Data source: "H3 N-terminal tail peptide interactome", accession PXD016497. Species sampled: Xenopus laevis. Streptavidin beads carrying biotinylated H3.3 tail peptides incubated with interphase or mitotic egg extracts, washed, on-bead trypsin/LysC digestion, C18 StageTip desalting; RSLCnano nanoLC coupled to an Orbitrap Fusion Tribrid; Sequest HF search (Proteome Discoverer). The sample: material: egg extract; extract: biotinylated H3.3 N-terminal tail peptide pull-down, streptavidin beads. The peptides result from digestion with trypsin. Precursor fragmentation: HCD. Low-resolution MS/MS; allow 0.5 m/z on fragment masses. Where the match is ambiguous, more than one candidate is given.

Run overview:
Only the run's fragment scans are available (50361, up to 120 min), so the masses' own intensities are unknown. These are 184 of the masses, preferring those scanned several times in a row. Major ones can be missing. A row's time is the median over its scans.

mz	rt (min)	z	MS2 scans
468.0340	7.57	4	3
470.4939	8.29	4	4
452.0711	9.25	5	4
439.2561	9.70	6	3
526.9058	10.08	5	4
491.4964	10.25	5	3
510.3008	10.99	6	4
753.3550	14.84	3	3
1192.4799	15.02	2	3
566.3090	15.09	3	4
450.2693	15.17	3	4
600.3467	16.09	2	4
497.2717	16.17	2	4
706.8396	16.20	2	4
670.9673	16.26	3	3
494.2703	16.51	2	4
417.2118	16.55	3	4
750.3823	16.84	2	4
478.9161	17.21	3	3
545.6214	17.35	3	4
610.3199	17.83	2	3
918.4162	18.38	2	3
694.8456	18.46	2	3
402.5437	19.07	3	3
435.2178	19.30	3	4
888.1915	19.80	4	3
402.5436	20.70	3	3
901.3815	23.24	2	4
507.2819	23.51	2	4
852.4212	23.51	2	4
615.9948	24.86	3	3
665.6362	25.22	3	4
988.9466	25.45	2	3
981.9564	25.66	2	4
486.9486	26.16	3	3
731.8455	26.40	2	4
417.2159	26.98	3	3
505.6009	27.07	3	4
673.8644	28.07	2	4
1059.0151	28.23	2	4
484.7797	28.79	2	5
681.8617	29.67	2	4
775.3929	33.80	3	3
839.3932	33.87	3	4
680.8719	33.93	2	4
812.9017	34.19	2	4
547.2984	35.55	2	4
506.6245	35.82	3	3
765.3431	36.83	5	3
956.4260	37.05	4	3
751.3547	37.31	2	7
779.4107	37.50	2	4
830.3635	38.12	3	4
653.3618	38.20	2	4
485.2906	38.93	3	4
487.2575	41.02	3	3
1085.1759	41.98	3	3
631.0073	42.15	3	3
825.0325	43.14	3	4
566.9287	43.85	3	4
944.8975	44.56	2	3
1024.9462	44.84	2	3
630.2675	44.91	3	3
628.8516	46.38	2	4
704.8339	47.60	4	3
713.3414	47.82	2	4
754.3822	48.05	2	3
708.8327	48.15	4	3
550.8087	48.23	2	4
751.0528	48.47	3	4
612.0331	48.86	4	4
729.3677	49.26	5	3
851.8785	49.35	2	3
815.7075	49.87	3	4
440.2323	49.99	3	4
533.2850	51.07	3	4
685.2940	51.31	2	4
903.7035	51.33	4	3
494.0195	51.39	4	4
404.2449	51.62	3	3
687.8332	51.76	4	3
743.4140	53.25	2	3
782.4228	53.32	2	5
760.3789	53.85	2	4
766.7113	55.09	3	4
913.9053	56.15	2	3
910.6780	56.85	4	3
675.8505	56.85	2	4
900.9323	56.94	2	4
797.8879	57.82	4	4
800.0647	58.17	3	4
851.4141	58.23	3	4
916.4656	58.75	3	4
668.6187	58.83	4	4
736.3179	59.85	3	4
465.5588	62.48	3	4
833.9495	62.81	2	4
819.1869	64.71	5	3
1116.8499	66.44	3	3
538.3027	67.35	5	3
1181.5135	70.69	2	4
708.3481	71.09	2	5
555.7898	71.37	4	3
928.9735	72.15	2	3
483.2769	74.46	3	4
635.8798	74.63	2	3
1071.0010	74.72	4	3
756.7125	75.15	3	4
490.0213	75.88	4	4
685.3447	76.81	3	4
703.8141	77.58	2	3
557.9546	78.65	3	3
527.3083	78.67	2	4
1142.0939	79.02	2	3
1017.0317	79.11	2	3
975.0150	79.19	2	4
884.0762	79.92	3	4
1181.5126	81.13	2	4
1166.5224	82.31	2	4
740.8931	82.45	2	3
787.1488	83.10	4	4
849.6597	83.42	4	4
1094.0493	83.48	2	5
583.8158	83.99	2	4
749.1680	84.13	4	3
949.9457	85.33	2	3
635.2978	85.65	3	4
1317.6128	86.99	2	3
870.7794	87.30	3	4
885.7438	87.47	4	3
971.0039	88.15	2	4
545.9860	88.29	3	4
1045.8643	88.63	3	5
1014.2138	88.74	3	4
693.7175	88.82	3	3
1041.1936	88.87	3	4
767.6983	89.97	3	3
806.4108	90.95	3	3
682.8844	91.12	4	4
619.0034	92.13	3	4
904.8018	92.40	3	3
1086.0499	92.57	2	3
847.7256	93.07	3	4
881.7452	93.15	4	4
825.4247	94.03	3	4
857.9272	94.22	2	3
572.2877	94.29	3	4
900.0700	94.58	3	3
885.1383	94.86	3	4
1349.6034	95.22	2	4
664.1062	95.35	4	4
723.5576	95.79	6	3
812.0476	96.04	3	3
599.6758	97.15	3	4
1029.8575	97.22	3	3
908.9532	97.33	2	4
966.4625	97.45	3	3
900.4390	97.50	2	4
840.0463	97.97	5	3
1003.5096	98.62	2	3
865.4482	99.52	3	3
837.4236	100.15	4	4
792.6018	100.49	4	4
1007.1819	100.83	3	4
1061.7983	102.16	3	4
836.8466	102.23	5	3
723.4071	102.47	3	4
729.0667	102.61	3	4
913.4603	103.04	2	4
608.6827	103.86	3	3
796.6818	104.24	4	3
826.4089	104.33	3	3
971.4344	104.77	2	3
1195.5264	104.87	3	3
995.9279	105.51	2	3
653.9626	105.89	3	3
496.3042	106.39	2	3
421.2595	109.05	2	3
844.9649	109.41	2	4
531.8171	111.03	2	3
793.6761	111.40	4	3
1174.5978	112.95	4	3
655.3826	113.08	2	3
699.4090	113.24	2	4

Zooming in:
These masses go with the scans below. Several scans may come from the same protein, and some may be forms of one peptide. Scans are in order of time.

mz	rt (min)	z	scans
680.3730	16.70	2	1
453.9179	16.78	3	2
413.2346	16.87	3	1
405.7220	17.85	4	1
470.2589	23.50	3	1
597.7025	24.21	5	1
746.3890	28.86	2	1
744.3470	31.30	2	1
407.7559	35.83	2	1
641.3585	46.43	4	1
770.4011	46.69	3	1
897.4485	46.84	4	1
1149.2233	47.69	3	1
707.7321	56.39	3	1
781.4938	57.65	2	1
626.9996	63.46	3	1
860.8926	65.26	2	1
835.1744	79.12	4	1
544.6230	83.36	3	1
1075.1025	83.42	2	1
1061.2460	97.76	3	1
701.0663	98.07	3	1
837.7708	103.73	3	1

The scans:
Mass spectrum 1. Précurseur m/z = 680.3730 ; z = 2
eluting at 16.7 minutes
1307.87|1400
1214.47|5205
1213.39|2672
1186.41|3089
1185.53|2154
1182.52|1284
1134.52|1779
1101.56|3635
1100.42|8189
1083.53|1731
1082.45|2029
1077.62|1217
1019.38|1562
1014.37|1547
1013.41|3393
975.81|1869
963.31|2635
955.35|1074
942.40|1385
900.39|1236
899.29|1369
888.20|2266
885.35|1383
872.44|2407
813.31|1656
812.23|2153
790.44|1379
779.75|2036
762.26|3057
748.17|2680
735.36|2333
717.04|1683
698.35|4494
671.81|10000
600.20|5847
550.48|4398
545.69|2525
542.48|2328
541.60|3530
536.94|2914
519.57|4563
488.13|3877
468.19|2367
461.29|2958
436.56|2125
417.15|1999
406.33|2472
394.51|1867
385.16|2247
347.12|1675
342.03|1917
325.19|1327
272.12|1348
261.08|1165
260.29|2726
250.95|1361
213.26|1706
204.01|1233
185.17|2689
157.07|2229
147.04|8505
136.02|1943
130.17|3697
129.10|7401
Matched peaks:
147.04,y1+
347.12,y3+
461.29,y4+
872.44,y8+
417.15,b3+
488.13,b4+
698.35,b6+
812.23,b7+
899.29,b8+
1013.41,b9+
1100.42,b10+
1082.45,b10-H2O+
129.10,a1+
1185.53,y11-H2O+ or a11+
136.02,immonium Y
1014.37,b9+ iso1
1083.53,b10-H2O+ iso1
1101.56,b10+ iso1
What it could be:
  RPYAPINSNSIK, 99%
Protein: Metastasis-associated protein MTA2 (XELAEV_18022251mg, A0A974D313)

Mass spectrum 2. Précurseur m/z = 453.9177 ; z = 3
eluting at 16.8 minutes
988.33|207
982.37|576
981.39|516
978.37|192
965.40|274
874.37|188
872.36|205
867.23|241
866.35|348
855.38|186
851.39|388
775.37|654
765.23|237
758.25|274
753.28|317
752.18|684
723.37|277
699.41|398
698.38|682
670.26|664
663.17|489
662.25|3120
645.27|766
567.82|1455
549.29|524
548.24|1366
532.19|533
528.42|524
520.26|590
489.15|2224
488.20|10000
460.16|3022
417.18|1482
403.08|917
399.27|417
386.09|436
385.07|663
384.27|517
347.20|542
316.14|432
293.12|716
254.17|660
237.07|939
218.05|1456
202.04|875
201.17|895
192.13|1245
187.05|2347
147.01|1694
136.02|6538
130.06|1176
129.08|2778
Same neutral mass as scan 1, at another charge and at about the same time. Recurring here: scan 1's b3+, b4+, b6+, y1+, y3+ and y8+.
Matched peaks:
147.01,y1+
347.20,y3+
548.24,y5+
662.25,y6+
775.37,y7+
872.36,y8+
254.17,b2+
417.18,b3+
488.20,b4+
293.12,b5++
698.38,b6+
645.27,y6-NH3+
237.07,b2-NH3+
460.16,a4+
129.08,a1+ or y1-H2O+
136.02,immonium Y
489.15,b4+ iso1
549.29,y5+ iso1
663.17,y6+ iso1
699.41,b6+ iso1
What it could be:
  RPYAPINSNSIK, 99%
Protein: Metastasis-associated protein MTA2 (XELAEV_18022251mg, A0A974D313)

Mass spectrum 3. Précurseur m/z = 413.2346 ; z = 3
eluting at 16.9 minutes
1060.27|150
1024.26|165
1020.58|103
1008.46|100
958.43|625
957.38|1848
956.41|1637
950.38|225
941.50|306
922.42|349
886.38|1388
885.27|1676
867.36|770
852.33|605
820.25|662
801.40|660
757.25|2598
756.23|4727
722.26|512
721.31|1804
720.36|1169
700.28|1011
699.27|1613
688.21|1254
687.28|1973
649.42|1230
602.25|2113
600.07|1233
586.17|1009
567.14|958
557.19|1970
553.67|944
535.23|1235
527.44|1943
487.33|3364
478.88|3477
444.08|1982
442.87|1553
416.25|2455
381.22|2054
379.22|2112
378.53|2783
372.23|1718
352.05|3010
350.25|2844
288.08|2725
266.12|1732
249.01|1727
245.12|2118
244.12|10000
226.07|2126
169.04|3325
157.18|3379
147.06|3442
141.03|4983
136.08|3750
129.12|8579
Matched peaks:
288.08,y2+
416.25,y3+
487.33,y4+
244.12,y4++
602.25,y5+
699.27,y6+
350.25,y6++
756.23,y7+
378.53,y7++
885.27,y8+
956.41,y9+
478.88,y9++
527.44,y10++
352.05,y10+++
950.38,b10+
867.36,y8-H2O+
553.67,y11-H2O++
157.18,a2+
922.42,a10+
757.25,y7+ iso1
What it could be:
  IAPAEGPDAKLR, 99%
Protein: Insulin-like growth factor 2 mRNA-binding protein 3-A (igf2bp3-a, O73932) (or a close relative)

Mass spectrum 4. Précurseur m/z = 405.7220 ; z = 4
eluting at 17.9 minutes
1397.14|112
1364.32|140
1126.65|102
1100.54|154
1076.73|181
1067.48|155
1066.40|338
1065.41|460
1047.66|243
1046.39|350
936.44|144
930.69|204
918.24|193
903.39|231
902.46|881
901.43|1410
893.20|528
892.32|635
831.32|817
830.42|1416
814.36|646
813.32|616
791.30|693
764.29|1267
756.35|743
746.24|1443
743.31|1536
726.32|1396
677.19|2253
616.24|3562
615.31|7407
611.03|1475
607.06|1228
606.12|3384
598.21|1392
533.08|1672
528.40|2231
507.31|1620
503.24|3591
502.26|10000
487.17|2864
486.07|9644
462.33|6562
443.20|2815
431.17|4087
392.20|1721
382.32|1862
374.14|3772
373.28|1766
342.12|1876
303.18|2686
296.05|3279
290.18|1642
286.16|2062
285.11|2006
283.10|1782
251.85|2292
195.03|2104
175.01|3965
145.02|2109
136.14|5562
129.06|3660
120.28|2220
Matched peaks:
303.18,y2+
431.17,y3+
502.26,y4+
251.85,y4++
615.31,y5+
743.31,y6+
830.42,y7+
901.43,y8+
533.08,y9++
606.12,y10++
129.06,y1-H2O+
285.11,y2-H2O+
286.16,y2-NH3+
726.32,y6-NH3+
813.32,y7-NH3+
1046.39,y9-H2O+
598.21,y5-NH3+ or y10-NH3++
136.14,immonium Y
616.24,y5+ iso1
831.32,y7+ iso1
902.46,y8+ iso1
What it could be:
  ITGHFYASQLAQRK, 99%
Protein: Insulin-like growth factor 2 mRNA-binding protein 3-A (igf2bp3-a, O73932) (or a close relative)

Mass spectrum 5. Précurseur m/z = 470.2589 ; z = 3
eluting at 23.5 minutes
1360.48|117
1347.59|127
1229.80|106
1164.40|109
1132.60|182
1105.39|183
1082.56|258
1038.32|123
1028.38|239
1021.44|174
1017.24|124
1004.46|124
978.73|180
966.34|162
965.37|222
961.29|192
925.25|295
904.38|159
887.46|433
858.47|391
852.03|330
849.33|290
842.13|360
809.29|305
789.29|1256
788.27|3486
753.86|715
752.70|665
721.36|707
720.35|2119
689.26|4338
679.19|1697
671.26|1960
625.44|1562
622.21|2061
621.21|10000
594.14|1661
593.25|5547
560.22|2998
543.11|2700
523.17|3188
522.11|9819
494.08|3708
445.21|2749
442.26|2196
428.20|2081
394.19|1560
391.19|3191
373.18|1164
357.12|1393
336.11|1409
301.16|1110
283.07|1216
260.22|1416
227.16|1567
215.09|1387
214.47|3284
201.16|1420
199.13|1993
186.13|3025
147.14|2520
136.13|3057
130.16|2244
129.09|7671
Matched peaks:
147.14,y1+
260.22,y2+
445.21,y4+
560.22,y5+
689.26,y6+
788.27,y7+
887.46,y8+
391.19,b3+
522.11,b4+
621.21,b5+
720.35,b6+
849.33,b7+
1021.44,b9+
428.20,y4-NH3+
543.11,y5-NH3+
671.26,y6-H2O+
336.11,y6-H2O++
373.18,b3-H2O+
593.25,a5+
129.09,a1+ or y1-H2O+
523.17,b4+ iso1
622.21,b5+ iso1
721.36,b6+ iso1
789.29,y7+ iso1
What it could be:
  RFSMVVEDGKIK, 99%
Protein: Peroxiredoxin-5 (XELAEV_18022201mg, A0A974HNH0)

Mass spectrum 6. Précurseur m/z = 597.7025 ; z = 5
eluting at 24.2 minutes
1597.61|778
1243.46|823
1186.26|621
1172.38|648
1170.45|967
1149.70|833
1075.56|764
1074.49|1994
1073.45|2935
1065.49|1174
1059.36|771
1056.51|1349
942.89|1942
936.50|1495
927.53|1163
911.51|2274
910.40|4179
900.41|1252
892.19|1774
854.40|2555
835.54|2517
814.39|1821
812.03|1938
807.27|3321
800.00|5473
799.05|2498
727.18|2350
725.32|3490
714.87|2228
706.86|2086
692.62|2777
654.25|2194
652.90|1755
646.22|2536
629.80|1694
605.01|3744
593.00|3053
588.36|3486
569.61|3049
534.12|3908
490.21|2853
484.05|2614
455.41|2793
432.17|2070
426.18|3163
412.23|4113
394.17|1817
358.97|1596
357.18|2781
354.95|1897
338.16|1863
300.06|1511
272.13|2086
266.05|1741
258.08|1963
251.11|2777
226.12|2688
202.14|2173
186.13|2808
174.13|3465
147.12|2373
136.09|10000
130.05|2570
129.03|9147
Matched peaks:
147.12,y1+
412.23,y3+
654.25,y5+
725.32,y6+
910.40,y8+
1073.45,y9+
1172.38,y10+
1243.46,y11+
1597.61,y14+
892.19,y16++
942.89,y17++
812.03,y23+++
202.14,b2+
807.27,b16++
605.01,b18+++
692.62,b20+++
129.03,y1-H2O+
258.08,y2-NH3+
394.17,y3-H2O+
835.54,y7-H2O+
1056.51,y9-NH3+
854.40,y15-H2O++
272.13,b3-NH3+
534.12,b5-NH3+
727.18,b7-H2O+
174.13,a2+
136.09,immonium Y
911.51,y8+ iso1
1074.49,y9+ iso1
What it could be:
  NSSYVHGGLDATGKPQEAVYGQAEIHKK, 99%
Protein: Ras GTPase-activating protein-binding protein 2 isoform X1 (g3bp2.S, A0A8J0U0K7)

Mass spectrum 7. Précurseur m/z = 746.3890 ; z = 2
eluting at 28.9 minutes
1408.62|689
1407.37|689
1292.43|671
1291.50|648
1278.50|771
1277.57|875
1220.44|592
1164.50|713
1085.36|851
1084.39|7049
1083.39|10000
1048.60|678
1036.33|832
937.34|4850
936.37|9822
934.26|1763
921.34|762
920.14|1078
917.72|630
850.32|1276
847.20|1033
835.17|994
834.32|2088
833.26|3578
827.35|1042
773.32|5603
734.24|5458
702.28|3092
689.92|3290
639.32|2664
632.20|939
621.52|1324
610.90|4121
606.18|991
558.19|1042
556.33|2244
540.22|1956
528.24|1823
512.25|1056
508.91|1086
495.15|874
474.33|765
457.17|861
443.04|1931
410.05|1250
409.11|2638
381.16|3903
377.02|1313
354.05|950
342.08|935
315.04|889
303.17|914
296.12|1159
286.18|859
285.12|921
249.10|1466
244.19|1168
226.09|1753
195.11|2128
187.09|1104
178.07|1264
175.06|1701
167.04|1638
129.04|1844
Compared with scan 4, this peptide measures about 128.10 Da lighter. Moved by the same mass: that scan's y2+ to 175.06 (y1+ here), y3+ to 303.17 (y2+ here), y7+ to 702.28 (y6+ here), y8+ to 773.32 (y7+ here).
Matched peaks:
175.06,y1+
303.17,y2+
702.28,y6+
773.32,y7+
936.37,y8+
1083.39,y9+
1220.44,y10+
610.90,y10++
1277.57,y11+
639.32,y11++
689.92,y12++
409.11,b4+
556.33,b5+
285.12,y2-H2O+
187.09,a2+
244.19,a3+
381.16,a4+
528.24,a5+
937.34,y8+ iso1
1084.39,y9+ iso1
1278.50,y11+ iso1
What it could be:
  ITGHFYASQLAQR, 99%
Protein: Insulin-like growth factor 2 mRNA-binding protein 3-A (igf2bp3-a, O73932) (or a close relative)

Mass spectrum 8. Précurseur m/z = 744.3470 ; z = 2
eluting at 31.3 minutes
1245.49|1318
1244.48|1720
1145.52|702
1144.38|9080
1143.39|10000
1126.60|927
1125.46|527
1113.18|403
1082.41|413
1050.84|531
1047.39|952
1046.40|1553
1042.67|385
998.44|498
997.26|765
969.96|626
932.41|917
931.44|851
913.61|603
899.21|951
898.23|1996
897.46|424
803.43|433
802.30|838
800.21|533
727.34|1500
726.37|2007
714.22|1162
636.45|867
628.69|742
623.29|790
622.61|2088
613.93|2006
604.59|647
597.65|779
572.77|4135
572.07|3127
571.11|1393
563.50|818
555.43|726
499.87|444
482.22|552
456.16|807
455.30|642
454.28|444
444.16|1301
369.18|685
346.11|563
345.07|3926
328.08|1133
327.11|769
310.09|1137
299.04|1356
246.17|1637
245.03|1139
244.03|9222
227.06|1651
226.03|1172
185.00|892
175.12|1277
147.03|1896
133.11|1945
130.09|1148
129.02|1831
Matched peaks:
147.03,y1+
246.17,y2+
444.16,y4+
802.30,y7+
931.44,y8+
1046.40,y9+
572.77,y10++
1244.48,y11+
244.03,b2+
800.21,b7+
129.02,y1-H2O+
613.93,y11-H2O++
226.03,b2-H2O+
227.06,b2-NH3+
328.08,b3-NH3+
898.23,b8-NH3+
345.07,b3+ or y3+
1143.39,y10+ or b10+
803.43,y7+ iso1
899.21,b8-NH3+ iso1
1047.39,y9+ iso1
1245.49,y11+ iso1
What it could be:
  DQTPDENDEVVVK, 99%
Protein: Insulin-like growth factor 2 mRNA-binding protein 3-A (igf2bp3-a, O73932)

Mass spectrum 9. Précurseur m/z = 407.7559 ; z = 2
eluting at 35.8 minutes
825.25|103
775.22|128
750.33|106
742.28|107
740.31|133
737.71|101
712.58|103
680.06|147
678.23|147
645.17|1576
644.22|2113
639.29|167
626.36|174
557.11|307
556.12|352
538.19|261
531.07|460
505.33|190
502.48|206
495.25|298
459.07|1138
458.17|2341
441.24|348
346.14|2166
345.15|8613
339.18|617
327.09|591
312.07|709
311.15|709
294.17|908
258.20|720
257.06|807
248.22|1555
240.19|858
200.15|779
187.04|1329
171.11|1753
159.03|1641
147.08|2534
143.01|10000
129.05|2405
Matched peaks:
147.08,y1+
248.22,y2+
345.15,y3+
458.17,y4+
644.22,y6+
171.11,b2+
129.05,y1-H2O+
327.09,y3-H2O+
441.24,y4-NH3+
240.19,b3-H2O+
339.18,b4-H2O+
143.01,a2+
What it could be:
  GLSVLPTK, 99%
Protein: Metastasis-associated protein MTA2 (XELAEV_18022251mg, A0A974D313)

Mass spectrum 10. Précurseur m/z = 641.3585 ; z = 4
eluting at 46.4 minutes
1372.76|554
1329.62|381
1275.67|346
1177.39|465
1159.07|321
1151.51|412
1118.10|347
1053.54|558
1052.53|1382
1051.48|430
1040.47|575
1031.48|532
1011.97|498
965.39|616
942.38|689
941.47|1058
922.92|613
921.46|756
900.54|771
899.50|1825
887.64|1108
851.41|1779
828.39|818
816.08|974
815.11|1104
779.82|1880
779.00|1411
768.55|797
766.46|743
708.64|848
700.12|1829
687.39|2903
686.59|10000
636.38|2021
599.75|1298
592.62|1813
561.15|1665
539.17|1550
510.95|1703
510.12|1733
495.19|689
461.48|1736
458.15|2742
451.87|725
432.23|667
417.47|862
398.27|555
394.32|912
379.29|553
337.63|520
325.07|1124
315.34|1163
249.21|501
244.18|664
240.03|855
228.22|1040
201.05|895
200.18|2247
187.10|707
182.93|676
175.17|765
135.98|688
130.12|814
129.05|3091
Matched peaks:
175.17,y1+
315.34,y6++
700.12,y7+
828.39,y8+
941.47,y9+
1040.47,y10+
686.59,y13++
458.15,y13+++
815.11,y16++
899.50,y18++
599.75,y18+++
325.07,b3+
766.46,b8+
1051.48,b22++
922.92,b19-H2O++
200.18,a2+
228.22,b2+ or y2-H2O+
942.38,y9+ iso1
What it could be:
  NLPPSGTVPASGIPPHVIKAPASQAR, 99%
Protein: a variant or close relative of Ras GTPase-activating protein-binding protein 2 isoform X1 (g3bp2.S, A0A8J0U0K7)

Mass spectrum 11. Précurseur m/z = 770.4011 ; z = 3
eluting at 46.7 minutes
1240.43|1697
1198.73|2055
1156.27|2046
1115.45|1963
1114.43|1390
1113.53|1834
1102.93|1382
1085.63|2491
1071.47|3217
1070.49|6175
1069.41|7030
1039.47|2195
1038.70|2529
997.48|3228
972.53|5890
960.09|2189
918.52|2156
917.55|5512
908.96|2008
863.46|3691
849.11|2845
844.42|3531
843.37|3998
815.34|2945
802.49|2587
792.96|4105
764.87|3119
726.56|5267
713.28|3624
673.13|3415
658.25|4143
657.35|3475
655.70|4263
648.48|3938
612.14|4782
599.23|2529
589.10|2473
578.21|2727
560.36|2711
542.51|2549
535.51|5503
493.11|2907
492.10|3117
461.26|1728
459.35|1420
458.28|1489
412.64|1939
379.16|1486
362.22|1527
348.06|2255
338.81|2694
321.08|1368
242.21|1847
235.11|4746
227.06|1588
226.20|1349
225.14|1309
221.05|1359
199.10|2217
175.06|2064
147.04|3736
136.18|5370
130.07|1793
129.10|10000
Matched peaks:
175.06,y1+
560.36,y5+
673.13,y6+
843.37,y8+
972.53,y9+
1069.41,y10+
535.51,y10++
599.23,y11++
849.11,y15++
917.55,y16++
235.11,b2+
348.06,b3+
726.56,b6+
492.10,b8++
1240.43,b10+
997.48,b17++
458.28,b4-H2O+
136.18,immonium Y
What it could be:
  YALQHIQEEKPEGLINEAAR, 99%
Protein: CobW C-terminal domain-containing protein (XELAEV_18006854mg, A0A974E0K7)

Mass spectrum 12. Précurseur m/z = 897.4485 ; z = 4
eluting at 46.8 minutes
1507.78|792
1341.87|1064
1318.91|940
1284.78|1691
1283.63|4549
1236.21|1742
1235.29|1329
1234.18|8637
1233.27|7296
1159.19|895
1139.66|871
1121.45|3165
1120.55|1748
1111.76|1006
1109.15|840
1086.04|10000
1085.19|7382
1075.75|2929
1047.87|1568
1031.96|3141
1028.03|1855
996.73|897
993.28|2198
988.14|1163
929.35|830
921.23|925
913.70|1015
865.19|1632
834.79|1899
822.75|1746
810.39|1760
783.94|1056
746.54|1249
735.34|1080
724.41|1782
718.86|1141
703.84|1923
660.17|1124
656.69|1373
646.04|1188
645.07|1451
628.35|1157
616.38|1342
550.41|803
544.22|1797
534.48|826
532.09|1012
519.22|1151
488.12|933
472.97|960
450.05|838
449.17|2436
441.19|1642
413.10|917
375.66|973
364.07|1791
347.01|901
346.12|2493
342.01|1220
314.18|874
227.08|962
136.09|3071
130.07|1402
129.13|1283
Matched peaks:
616.38,y10++
993.28,y16++
1085.19,y18++
1120.55,y19++
1233.27,y21++
822.75,y21+++
1283.63,y22++
364.07,b3+
1121.45,b10+
314.18,y2-NH3+
1111.76,y19-H2O++
346.12,b3-H2O+
865.19,y14++ or b16++
929.35,b17++ or y15++
136.09,immonium Y
What it could be:
  VTYIPDEMATPQAPSQQLQQQPQQQHPQGRR via the M+1 peak, 90%
Protein: Insulin-like growth factor 2 mRNA-binding protein 3-A (igf2bp3-a, O73932)

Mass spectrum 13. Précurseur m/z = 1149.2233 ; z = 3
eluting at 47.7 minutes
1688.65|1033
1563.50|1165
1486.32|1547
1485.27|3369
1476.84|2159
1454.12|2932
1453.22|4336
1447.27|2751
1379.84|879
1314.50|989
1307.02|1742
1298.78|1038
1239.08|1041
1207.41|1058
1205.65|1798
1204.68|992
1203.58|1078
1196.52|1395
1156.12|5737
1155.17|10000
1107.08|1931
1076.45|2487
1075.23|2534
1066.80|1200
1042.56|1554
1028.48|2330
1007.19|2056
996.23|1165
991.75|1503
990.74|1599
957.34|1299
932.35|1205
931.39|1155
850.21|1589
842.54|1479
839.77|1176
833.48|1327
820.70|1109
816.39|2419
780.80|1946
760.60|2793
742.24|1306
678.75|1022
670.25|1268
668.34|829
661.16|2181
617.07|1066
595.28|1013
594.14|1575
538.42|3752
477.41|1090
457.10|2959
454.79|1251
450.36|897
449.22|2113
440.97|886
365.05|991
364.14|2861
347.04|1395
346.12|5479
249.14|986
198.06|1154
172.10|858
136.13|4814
Matched peaks:
457.10,y4+
594.14,y5+
850.21,y7+
1075.23,y9+
538.42,y9++
1203.58,y10+
1007.19,y17++
1042.56,y18++
1155.17,y20++
1205.65,y21++
1485.27,y26++
990.74,y26+++
364.14,b3+
1298.78,b23++
1196.52,y21-H2O++
346.12,b3-H2O+
1314.50,y23++ or y11-NH3+
136.13,immonium Y
365.05,b3+ iso1
1204.68,y10+ iso1
What it could be:
  VTYIPDEM(+15.99)ATPQAPSQQLQQQPQQQHPQGR, 90%
Protein: Insulin-like growth factor 2 mRNA-binding protein 3-A (igf2bp3-a, O73932)

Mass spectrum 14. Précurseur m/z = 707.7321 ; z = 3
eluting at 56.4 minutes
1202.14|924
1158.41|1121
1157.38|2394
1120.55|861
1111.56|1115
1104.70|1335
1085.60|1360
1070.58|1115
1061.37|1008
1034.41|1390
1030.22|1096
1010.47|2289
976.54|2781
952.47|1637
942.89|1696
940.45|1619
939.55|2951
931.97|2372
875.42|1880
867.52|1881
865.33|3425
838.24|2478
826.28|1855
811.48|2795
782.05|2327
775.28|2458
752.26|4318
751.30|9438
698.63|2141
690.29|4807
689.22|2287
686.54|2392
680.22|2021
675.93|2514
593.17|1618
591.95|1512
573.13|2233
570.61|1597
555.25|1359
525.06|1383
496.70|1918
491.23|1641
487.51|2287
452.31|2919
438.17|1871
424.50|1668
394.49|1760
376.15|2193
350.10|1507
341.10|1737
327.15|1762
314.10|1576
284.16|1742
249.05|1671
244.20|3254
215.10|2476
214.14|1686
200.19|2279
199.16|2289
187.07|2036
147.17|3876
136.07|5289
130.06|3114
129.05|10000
Matched peaks:
147.17,y1+
284.16,y2+
751.30,y7+
376.15,y7++
865.33,y8+
1111.56,y10+
591.95,y11++
826.28,b9+
939.55,b10+
1010.47,b11+
1157.38,b12+
129.05,y1-H2O+
593.17,b6-H2O+
496.70,b11-H2O++
752.26,y7+ iso1
940.45,b10+ iso1
1158.41,b12+ iso1
What it could be:
  KSPINAGGTLAFVNPGLTVHK, 99%
Protein: GATA-type domain-containing protein (XELAEV_18006614mg, A0A974E1G0)

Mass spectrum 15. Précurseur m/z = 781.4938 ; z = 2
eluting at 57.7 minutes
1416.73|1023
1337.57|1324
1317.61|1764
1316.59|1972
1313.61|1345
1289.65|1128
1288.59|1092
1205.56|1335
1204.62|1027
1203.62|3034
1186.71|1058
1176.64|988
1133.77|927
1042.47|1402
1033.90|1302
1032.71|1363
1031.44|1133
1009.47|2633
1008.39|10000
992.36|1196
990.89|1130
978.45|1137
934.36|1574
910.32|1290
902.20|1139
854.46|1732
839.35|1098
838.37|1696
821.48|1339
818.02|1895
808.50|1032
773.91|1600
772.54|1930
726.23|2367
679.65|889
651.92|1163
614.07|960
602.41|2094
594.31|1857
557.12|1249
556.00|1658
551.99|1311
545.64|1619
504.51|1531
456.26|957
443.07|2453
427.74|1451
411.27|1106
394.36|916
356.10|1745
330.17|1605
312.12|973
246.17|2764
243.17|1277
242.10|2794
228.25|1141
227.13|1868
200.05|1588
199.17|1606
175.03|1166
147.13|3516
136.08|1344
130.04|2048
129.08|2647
Matched peaks:
147.13,y1+
246.17,y2+
838.37,y8+
242.10,b2+
356.10,b3+
821.48,b7+
1031.44,b9+
1203.62,b11+
1316.59,b12+
129.08,y1-H2O+
772.54,p-H2O++
839.35,y8+ iso1
1204.62,b11+ iso1
1317.61,b12+ iso1
What it could be:
  IQNLVRPPLATIVK, 99%
Protein: Metastasis-associated protein MTA2 (XELAEV_18022251mg, A0A974D313)

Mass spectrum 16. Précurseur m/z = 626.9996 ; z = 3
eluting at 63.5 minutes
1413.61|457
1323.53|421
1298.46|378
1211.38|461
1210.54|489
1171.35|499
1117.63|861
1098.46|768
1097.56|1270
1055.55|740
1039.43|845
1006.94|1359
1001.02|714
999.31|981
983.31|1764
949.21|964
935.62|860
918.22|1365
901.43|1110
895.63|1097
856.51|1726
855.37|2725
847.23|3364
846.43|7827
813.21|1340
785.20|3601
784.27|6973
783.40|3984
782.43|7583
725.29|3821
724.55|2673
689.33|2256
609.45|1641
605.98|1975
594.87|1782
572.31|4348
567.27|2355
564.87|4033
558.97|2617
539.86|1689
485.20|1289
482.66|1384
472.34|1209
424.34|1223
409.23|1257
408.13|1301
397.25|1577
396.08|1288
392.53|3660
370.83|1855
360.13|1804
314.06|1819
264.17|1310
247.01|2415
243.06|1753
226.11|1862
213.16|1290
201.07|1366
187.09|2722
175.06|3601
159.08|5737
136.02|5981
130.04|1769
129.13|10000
Matched peaks:
175.06,y1+
213.16,y3++
572.31,y4+
784.27,y6+
855.37,y7+
1097.56,y9+
1210.54,y10+
605.98,y10++
1323.53,y11+
782.43,b6+
408.13,y3-NH3+
264.17,a2+
136.02,immonium Y
783.40,b6+ iso1
785.20,y6+ iso1
856.51,y7+ iso1
1098.46,y9+ iso1
1211.38,y10+ iso1
What it could be:
  QYYTLLNKAPDFLHR, 99%
Protein: Ras GTPase-activating protein-binding protein 2 isoform X1 (g3bp2.S, A0A8J0U0K7)

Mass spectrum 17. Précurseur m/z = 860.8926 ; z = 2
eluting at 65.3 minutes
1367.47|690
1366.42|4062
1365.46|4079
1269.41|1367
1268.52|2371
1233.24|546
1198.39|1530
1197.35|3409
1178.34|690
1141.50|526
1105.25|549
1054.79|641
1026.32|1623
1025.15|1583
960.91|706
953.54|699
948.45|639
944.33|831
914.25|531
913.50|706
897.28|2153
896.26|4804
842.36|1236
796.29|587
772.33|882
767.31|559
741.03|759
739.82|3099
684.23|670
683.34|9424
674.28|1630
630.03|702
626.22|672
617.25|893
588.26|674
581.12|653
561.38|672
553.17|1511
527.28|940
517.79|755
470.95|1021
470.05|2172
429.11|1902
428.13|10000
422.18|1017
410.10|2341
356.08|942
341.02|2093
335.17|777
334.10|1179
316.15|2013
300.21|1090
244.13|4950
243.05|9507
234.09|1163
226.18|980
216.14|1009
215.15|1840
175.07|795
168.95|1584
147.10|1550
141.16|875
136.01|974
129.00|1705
Matched peaks:
147.10,y1+
234.09,y2+
422.18,y4+
553.17,y5+
896.26,y8+
1197.35,y11+
1268.52,y12+
1365.46,y13+
683.34,y13++
739.82,y14++
243.05,b2+
356.08,b3+
581.12,b6+
129.00,y1-H2O+
674.28,y13-H2O++
215.15,a2+
897.28,y8+ iso1
1198.39,y11+ iso1
1269.41,y12+ iso1
1366.42,y13+ iso1
What it could be:
  LELPAGDEPMDMSTSK, 99%
Protein: GATA-type domain-containing protein (XELAEV_18006614mg, A0A974E1G0)

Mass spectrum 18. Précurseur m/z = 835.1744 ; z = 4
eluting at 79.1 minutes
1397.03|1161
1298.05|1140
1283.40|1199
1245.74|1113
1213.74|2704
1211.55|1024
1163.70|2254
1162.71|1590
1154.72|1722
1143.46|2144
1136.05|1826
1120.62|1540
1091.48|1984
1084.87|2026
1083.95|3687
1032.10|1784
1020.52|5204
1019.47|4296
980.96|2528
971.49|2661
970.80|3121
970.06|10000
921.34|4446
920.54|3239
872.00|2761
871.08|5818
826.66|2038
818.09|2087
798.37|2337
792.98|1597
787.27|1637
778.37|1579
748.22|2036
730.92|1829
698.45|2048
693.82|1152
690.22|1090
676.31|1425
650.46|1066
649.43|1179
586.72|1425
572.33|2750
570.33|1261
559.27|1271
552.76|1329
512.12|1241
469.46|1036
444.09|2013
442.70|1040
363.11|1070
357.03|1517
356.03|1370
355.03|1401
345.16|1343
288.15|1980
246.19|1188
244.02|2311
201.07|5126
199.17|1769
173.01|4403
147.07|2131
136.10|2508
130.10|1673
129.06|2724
Against scan 8, this peptide measures about 1849.99 Da heavier. The peaks in common include scan 8's y1+, y2+ and y10++.
Matched peaks:
147.07,y1+
246.19,y2+
345.16,y3+
1143.46,y10+
572.33,y10++
871.08,y15++
920.54,y16++
970.06,y17++
1019.47,y18++
1083.95,y19++
1213.74,y22++
201.07,b2+
129.06,y1-H2O+
173.01,a2+
444.09,b4+ or y4+
What it could be:
  TVNELQNLTSAEVVVPRDQTPDENDEVVVK, 90%
Protein: Insulin-like growth factor 2 mRNA-binding protein 3-A (igf2bp3-a, O73932)

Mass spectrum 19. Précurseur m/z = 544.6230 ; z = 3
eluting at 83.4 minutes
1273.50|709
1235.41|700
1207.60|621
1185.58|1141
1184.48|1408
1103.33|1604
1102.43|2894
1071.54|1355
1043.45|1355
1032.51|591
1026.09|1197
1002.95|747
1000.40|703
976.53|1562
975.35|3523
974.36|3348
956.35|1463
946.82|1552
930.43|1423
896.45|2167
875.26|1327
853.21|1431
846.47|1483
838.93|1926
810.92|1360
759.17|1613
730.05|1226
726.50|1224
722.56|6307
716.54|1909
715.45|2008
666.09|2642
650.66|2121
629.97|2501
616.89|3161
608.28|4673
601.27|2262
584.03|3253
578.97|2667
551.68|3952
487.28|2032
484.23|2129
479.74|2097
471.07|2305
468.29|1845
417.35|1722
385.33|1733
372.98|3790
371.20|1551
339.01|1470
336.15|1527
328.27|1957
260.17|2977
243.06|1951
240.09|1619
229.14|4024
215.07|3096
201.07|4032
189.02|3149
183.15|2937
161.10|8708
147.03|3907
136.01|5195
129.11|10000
Matched peaks:
147.03,y1+
260.17,y2+
372.98,y3+
601.27,y5+
974.36,y8+
1102.43,y9+
551.68,y9++
608.28,y10++
666.09,y11++
722.56,y12++
189.02,b2+
129.11,y1-H2O+
243.06,y2-NH3+
468.29,y4-H2O+
385.33,b7-H2O++
161.10,a2+
1103.33,y9+ iso1
What it could be:
  GMLDIKEDEDLLLK, 99%
Protein: GATA-type domain-containing protein (XELAEV_18006614mg, A0A974E1G0)

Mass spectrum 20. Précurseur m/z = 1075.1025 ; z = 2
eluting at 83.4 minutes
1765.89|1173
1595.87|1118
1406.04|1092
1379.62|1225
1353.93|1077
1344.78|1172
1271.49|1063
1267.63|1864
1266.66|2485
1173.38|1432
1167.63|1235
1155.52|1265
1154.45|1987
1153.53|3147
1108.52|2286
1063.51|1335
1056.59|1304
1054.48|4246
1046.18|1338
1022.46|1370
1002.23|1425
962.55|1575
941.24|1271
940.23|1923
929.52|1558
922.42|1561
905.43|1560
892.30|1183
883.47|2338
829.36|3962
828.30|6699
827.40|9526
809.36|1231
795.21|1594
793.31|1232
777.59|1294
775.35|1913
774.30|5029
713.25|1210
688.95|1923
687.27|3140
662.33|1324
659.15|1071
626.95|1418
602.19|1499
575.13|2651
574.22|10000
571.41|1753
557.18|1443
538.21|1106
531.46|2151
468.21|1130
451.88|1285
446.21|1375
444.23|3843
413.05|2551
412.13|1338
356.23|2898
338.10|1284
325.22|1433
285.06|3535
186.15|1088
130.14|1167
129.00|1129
Matched peaks:
444.23,y4+
602.19,y6+
827.40,y8+
1054.48,y10+
1153.53,y11+
1266.66,y12+
1379.62,y13+
1765.89,y17+
285.06,b3+
129.00,y1-H2O+
713.25,y7-NH3+
809.36,y8-H2O+
922.42,y9-H2O+
538.21,b6-NH3+
356.23,a4+
883.47,b9+ or y17++
1154.45,y11+ iso1
1267.63,y12+ iso1
What it could be:
  VANVGNTNLLVNIPQASPSLK, 99%
Protein: GATA-type domain-containing protein (XELAEV_18006614mg, A0A974E1G0)

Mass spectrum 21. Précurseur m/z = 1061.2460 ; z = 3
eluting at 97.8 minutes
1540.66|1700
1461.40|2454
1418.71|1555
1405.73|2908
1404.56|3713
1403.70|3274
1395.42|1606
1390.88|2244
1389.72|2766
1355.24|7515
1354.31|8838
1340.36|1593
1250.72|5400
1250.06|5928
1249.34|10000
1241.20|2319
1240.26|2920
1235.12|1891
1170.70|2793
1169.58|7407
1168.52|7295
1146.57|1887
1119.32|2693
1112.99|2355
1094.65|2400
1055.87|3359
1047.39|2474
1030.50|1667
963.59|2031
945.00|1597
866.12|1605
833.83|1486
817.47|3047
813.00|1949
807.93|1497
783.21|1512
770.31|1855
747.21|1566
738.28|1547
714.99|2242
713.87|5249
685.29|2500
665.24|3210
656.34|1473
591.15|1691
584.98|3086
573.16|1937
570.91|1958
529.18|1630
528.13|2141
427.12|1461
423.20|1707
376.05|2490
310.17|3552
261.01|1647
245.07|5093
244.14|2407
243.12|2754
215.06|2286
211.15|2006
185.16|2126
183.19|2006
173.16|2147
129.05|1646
Matched peaks:
376.05,y3+
685.29,y6+
310.17,b3+
528.13,b10++
1168.52,b11+
584.98,b11++
738.28,b14++
1047.39,b20++
1249.34,b24++
1354.31,b26++
1403.70,b27++
1240.26,b24-H2O++
What it could be:
  VPLPPRPANLLPPLNPTHPASTSEPIVLED, 90%
Protein: Metastasis-associated protein MTA2 (XELAEV_18022251mg, A0A974D313)

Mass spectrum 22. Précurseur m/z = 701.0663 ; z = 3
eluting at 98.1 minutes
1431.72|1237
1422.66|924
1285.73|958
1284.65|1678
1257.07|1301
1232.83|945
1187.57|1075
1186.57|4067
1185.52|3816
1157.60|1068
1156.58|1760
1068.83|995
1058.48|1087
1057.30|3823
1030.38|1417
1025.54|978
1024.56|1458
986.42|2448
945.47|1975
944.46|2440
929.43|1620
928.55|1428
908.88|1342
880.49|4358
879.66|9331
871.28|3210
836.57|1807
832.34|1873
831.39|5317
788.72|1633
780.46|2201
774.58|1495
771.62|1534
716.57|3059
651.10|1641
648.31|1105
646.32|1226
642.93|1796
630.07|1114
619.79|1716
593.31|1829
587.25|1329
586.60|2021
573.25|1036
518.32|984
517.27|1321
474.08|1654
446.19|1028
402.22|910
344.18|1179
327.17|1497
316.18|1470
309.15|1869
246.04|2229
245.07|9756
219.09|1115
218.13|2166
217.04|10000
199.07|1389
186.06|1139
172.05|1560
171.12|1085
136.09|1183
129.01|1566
Matched peaks:
517.27,y5+
646.32,y6+
831.39,y8+
944.46,y9+
1185.52,y12+
593.31,y12++
1284.65,y13+
642.93,y13++
1431.72,y14+
716.57,y14++
780.46,y15++
879.66,y17++
586.60,y17+++
929.43,y18++
619.79,y18+++
245.07,b2+
344.18,b3+
217.04,a2+
316.18,a3+
832.34,y8+ iso1
1285.73,y13+ iso1
What it could be:
  MLVPTQFVGAIIGKEGATIR, 99%
Protein: Insulin-like growth factor 2 mRNA-binding protein 3-A (igf2bp3-a, O73932) (or a close relative)

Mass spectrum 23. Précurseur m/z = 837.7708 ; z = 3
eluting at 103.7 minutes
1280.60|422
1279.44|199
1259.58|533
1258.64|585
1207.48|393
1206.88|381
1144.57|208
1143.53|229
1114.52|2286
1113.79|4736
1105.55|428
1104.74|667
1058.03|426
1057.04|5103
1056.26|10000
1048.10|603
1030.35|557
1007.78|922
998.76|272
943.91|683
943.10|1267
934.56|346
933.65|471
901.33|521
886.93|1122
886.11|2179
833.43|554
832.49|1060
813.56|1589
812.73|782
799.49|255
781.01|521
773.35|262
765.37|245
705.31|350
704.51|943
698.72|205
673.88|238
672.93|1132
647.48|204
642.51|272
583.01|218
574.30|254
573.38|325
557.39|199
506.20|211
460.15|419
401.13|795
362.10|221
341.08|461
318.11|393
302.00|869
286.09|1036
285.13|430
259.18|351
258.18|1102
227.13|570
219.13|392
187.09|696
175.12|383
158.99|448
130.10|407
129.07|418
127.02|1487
Matched peaks:
175.12,y1+
557.39,y5+
704.51,y6+
832.49,y7+
672.93,y11++
781.01,y13++
886.11,y15++
943.10,y16++
1007.78,y17++
1056.26,y18++
1113.79,y19++
1206.88,y20++
286.09,b2+
401.13,b3+
258.18,a2+
158.99,immonium W
833.43,y7+ iso1
What it could be:
  VWDPENPLTDRQIDQFLVVAR, 99%
Protein: Metastasis-associated protein MTA2 (XELAEV_18022251mg, A0A974D313)

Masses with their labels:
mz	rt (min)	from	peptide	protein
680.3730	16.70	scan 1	RPYAPINSNSIK	Metastasis-associated protein MTA2 (A0A974D313)
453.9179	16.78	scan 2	RPYAPINSNSIK	Metastasis-associated protein MTA2 (A0A974D313)
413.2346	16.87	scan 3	IAPAEGPDAKLR	igf2bp3-a (or a close relative)
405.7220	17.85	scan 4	ITGHFYASQLAQRK	igf2bp3-a (or a close relative)
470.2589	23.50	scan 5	RFSMVVEDGKIK	Peroxiredoxin-5 (A0A974HNH0)
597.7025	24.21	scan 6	NSSYVHGGLDATGKPQEAVYGQAEIHKK	g3bp2.S
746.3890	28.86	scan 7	ITGHFYASQLAQR	igf2bp3-a (or a close relative)
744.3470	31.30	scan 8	DQTPDENDEVVVK	igf2bp3-a
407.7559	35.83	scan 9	GLSVLPTK	Metastasis-associated protein MTA2 (A0A974D313)
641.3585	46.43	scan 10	NLPPSGTVPASGIPPHVIKAPASQAR	a variant or close relative of g3bp2.S
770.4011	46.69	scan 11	YALQHIQEEKPEGLINEAAR	CobW C-terminal domain-containing protein (A0A974E0K7)
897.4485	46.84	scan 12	VTYIPDEMATPQAPSQQLQQQPQQQHPQGRR via the M+1 peak	igf2bp3-a
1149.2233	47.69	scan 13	VTYIPDEM(+15.99)ATPQAPSQQLQQQPQQQHPQGR	igf2bp3-a
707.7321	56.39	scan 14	KSPINAGGTLAFVNPGLTVHK	GATA-type domain-containing protein (A0A974E1G0)
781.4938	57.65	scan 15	IQNLVRPPLATIVK	Metastasis-associated protein MTA2 (A0A974D313)
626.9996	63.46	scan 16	QYYTLLNKAPDFLHR	g3bp2.S
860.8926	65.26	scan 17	LELPAGDEPMDMSTSK	GATA-type domain-containing protein (A0A974E1G0)
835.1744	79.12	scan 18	TVNELQNLTSAEVVVPRDQTPDENDEVVVK	igf2bp3-a
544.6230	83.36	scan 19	GMLDIKEDEDLLLK	GATA-type domain-containing protein (A0A974E1G0)
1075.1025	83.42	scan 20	VANVGNTNLLVNIPQASPSLK	GATA-type domain-containing protein (A0A974E1G0)
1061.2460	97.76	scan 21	VPLPPRPANLLPPLNPTHPASTSEPIVLED	Metastasis-associated protein MTA2 (A0A974D313)
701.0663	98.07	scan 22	MLVPTQFVGAIIGKEGATIR	igf2bp3-a (or a close relative)
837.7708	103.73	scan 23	VWDPENPLTDRQIDQFLVVAR	Metastasis-associated protein MTA2 (A0A974D313)

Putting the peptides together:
- Scans 1, 2, 9, 15, 21 and 23: 5 peptides of Metastasis-associated protein MTA2 (XELAEV_18022251mg, A0A974D313). These scans cover residues 232-252, 533-544, 561-574, 604-611 and 695-724 of its 724 residues.
- Scans 3, 4, 7, 8, 12, 13, 18 and 22: 8 peptides of Insulin-like growth factor 2 mRNA-binding protein 3-A (igf2bp3-a, O73932). These scans cover residues 151-181, 210-229, 454-465 and 522-565 of its 594 residues. 4 of the peptides could also come from a close relative.
- Scans 6, 10 and 16: 3 peptides of Ras GTPase-activating protein-binding protein 2 isoform X1 (g3bp2.S, A0A8J0U0K7) or of its close relatives.
- Scans 14, 17, 19 and 20: 4 peptides of GATA-type domain-containing protein (XELAEV_18006614mg, A0A974E1G0). These scans cover residues 34-47, 68-83, 261-281 and 511-531 of its 558 residues.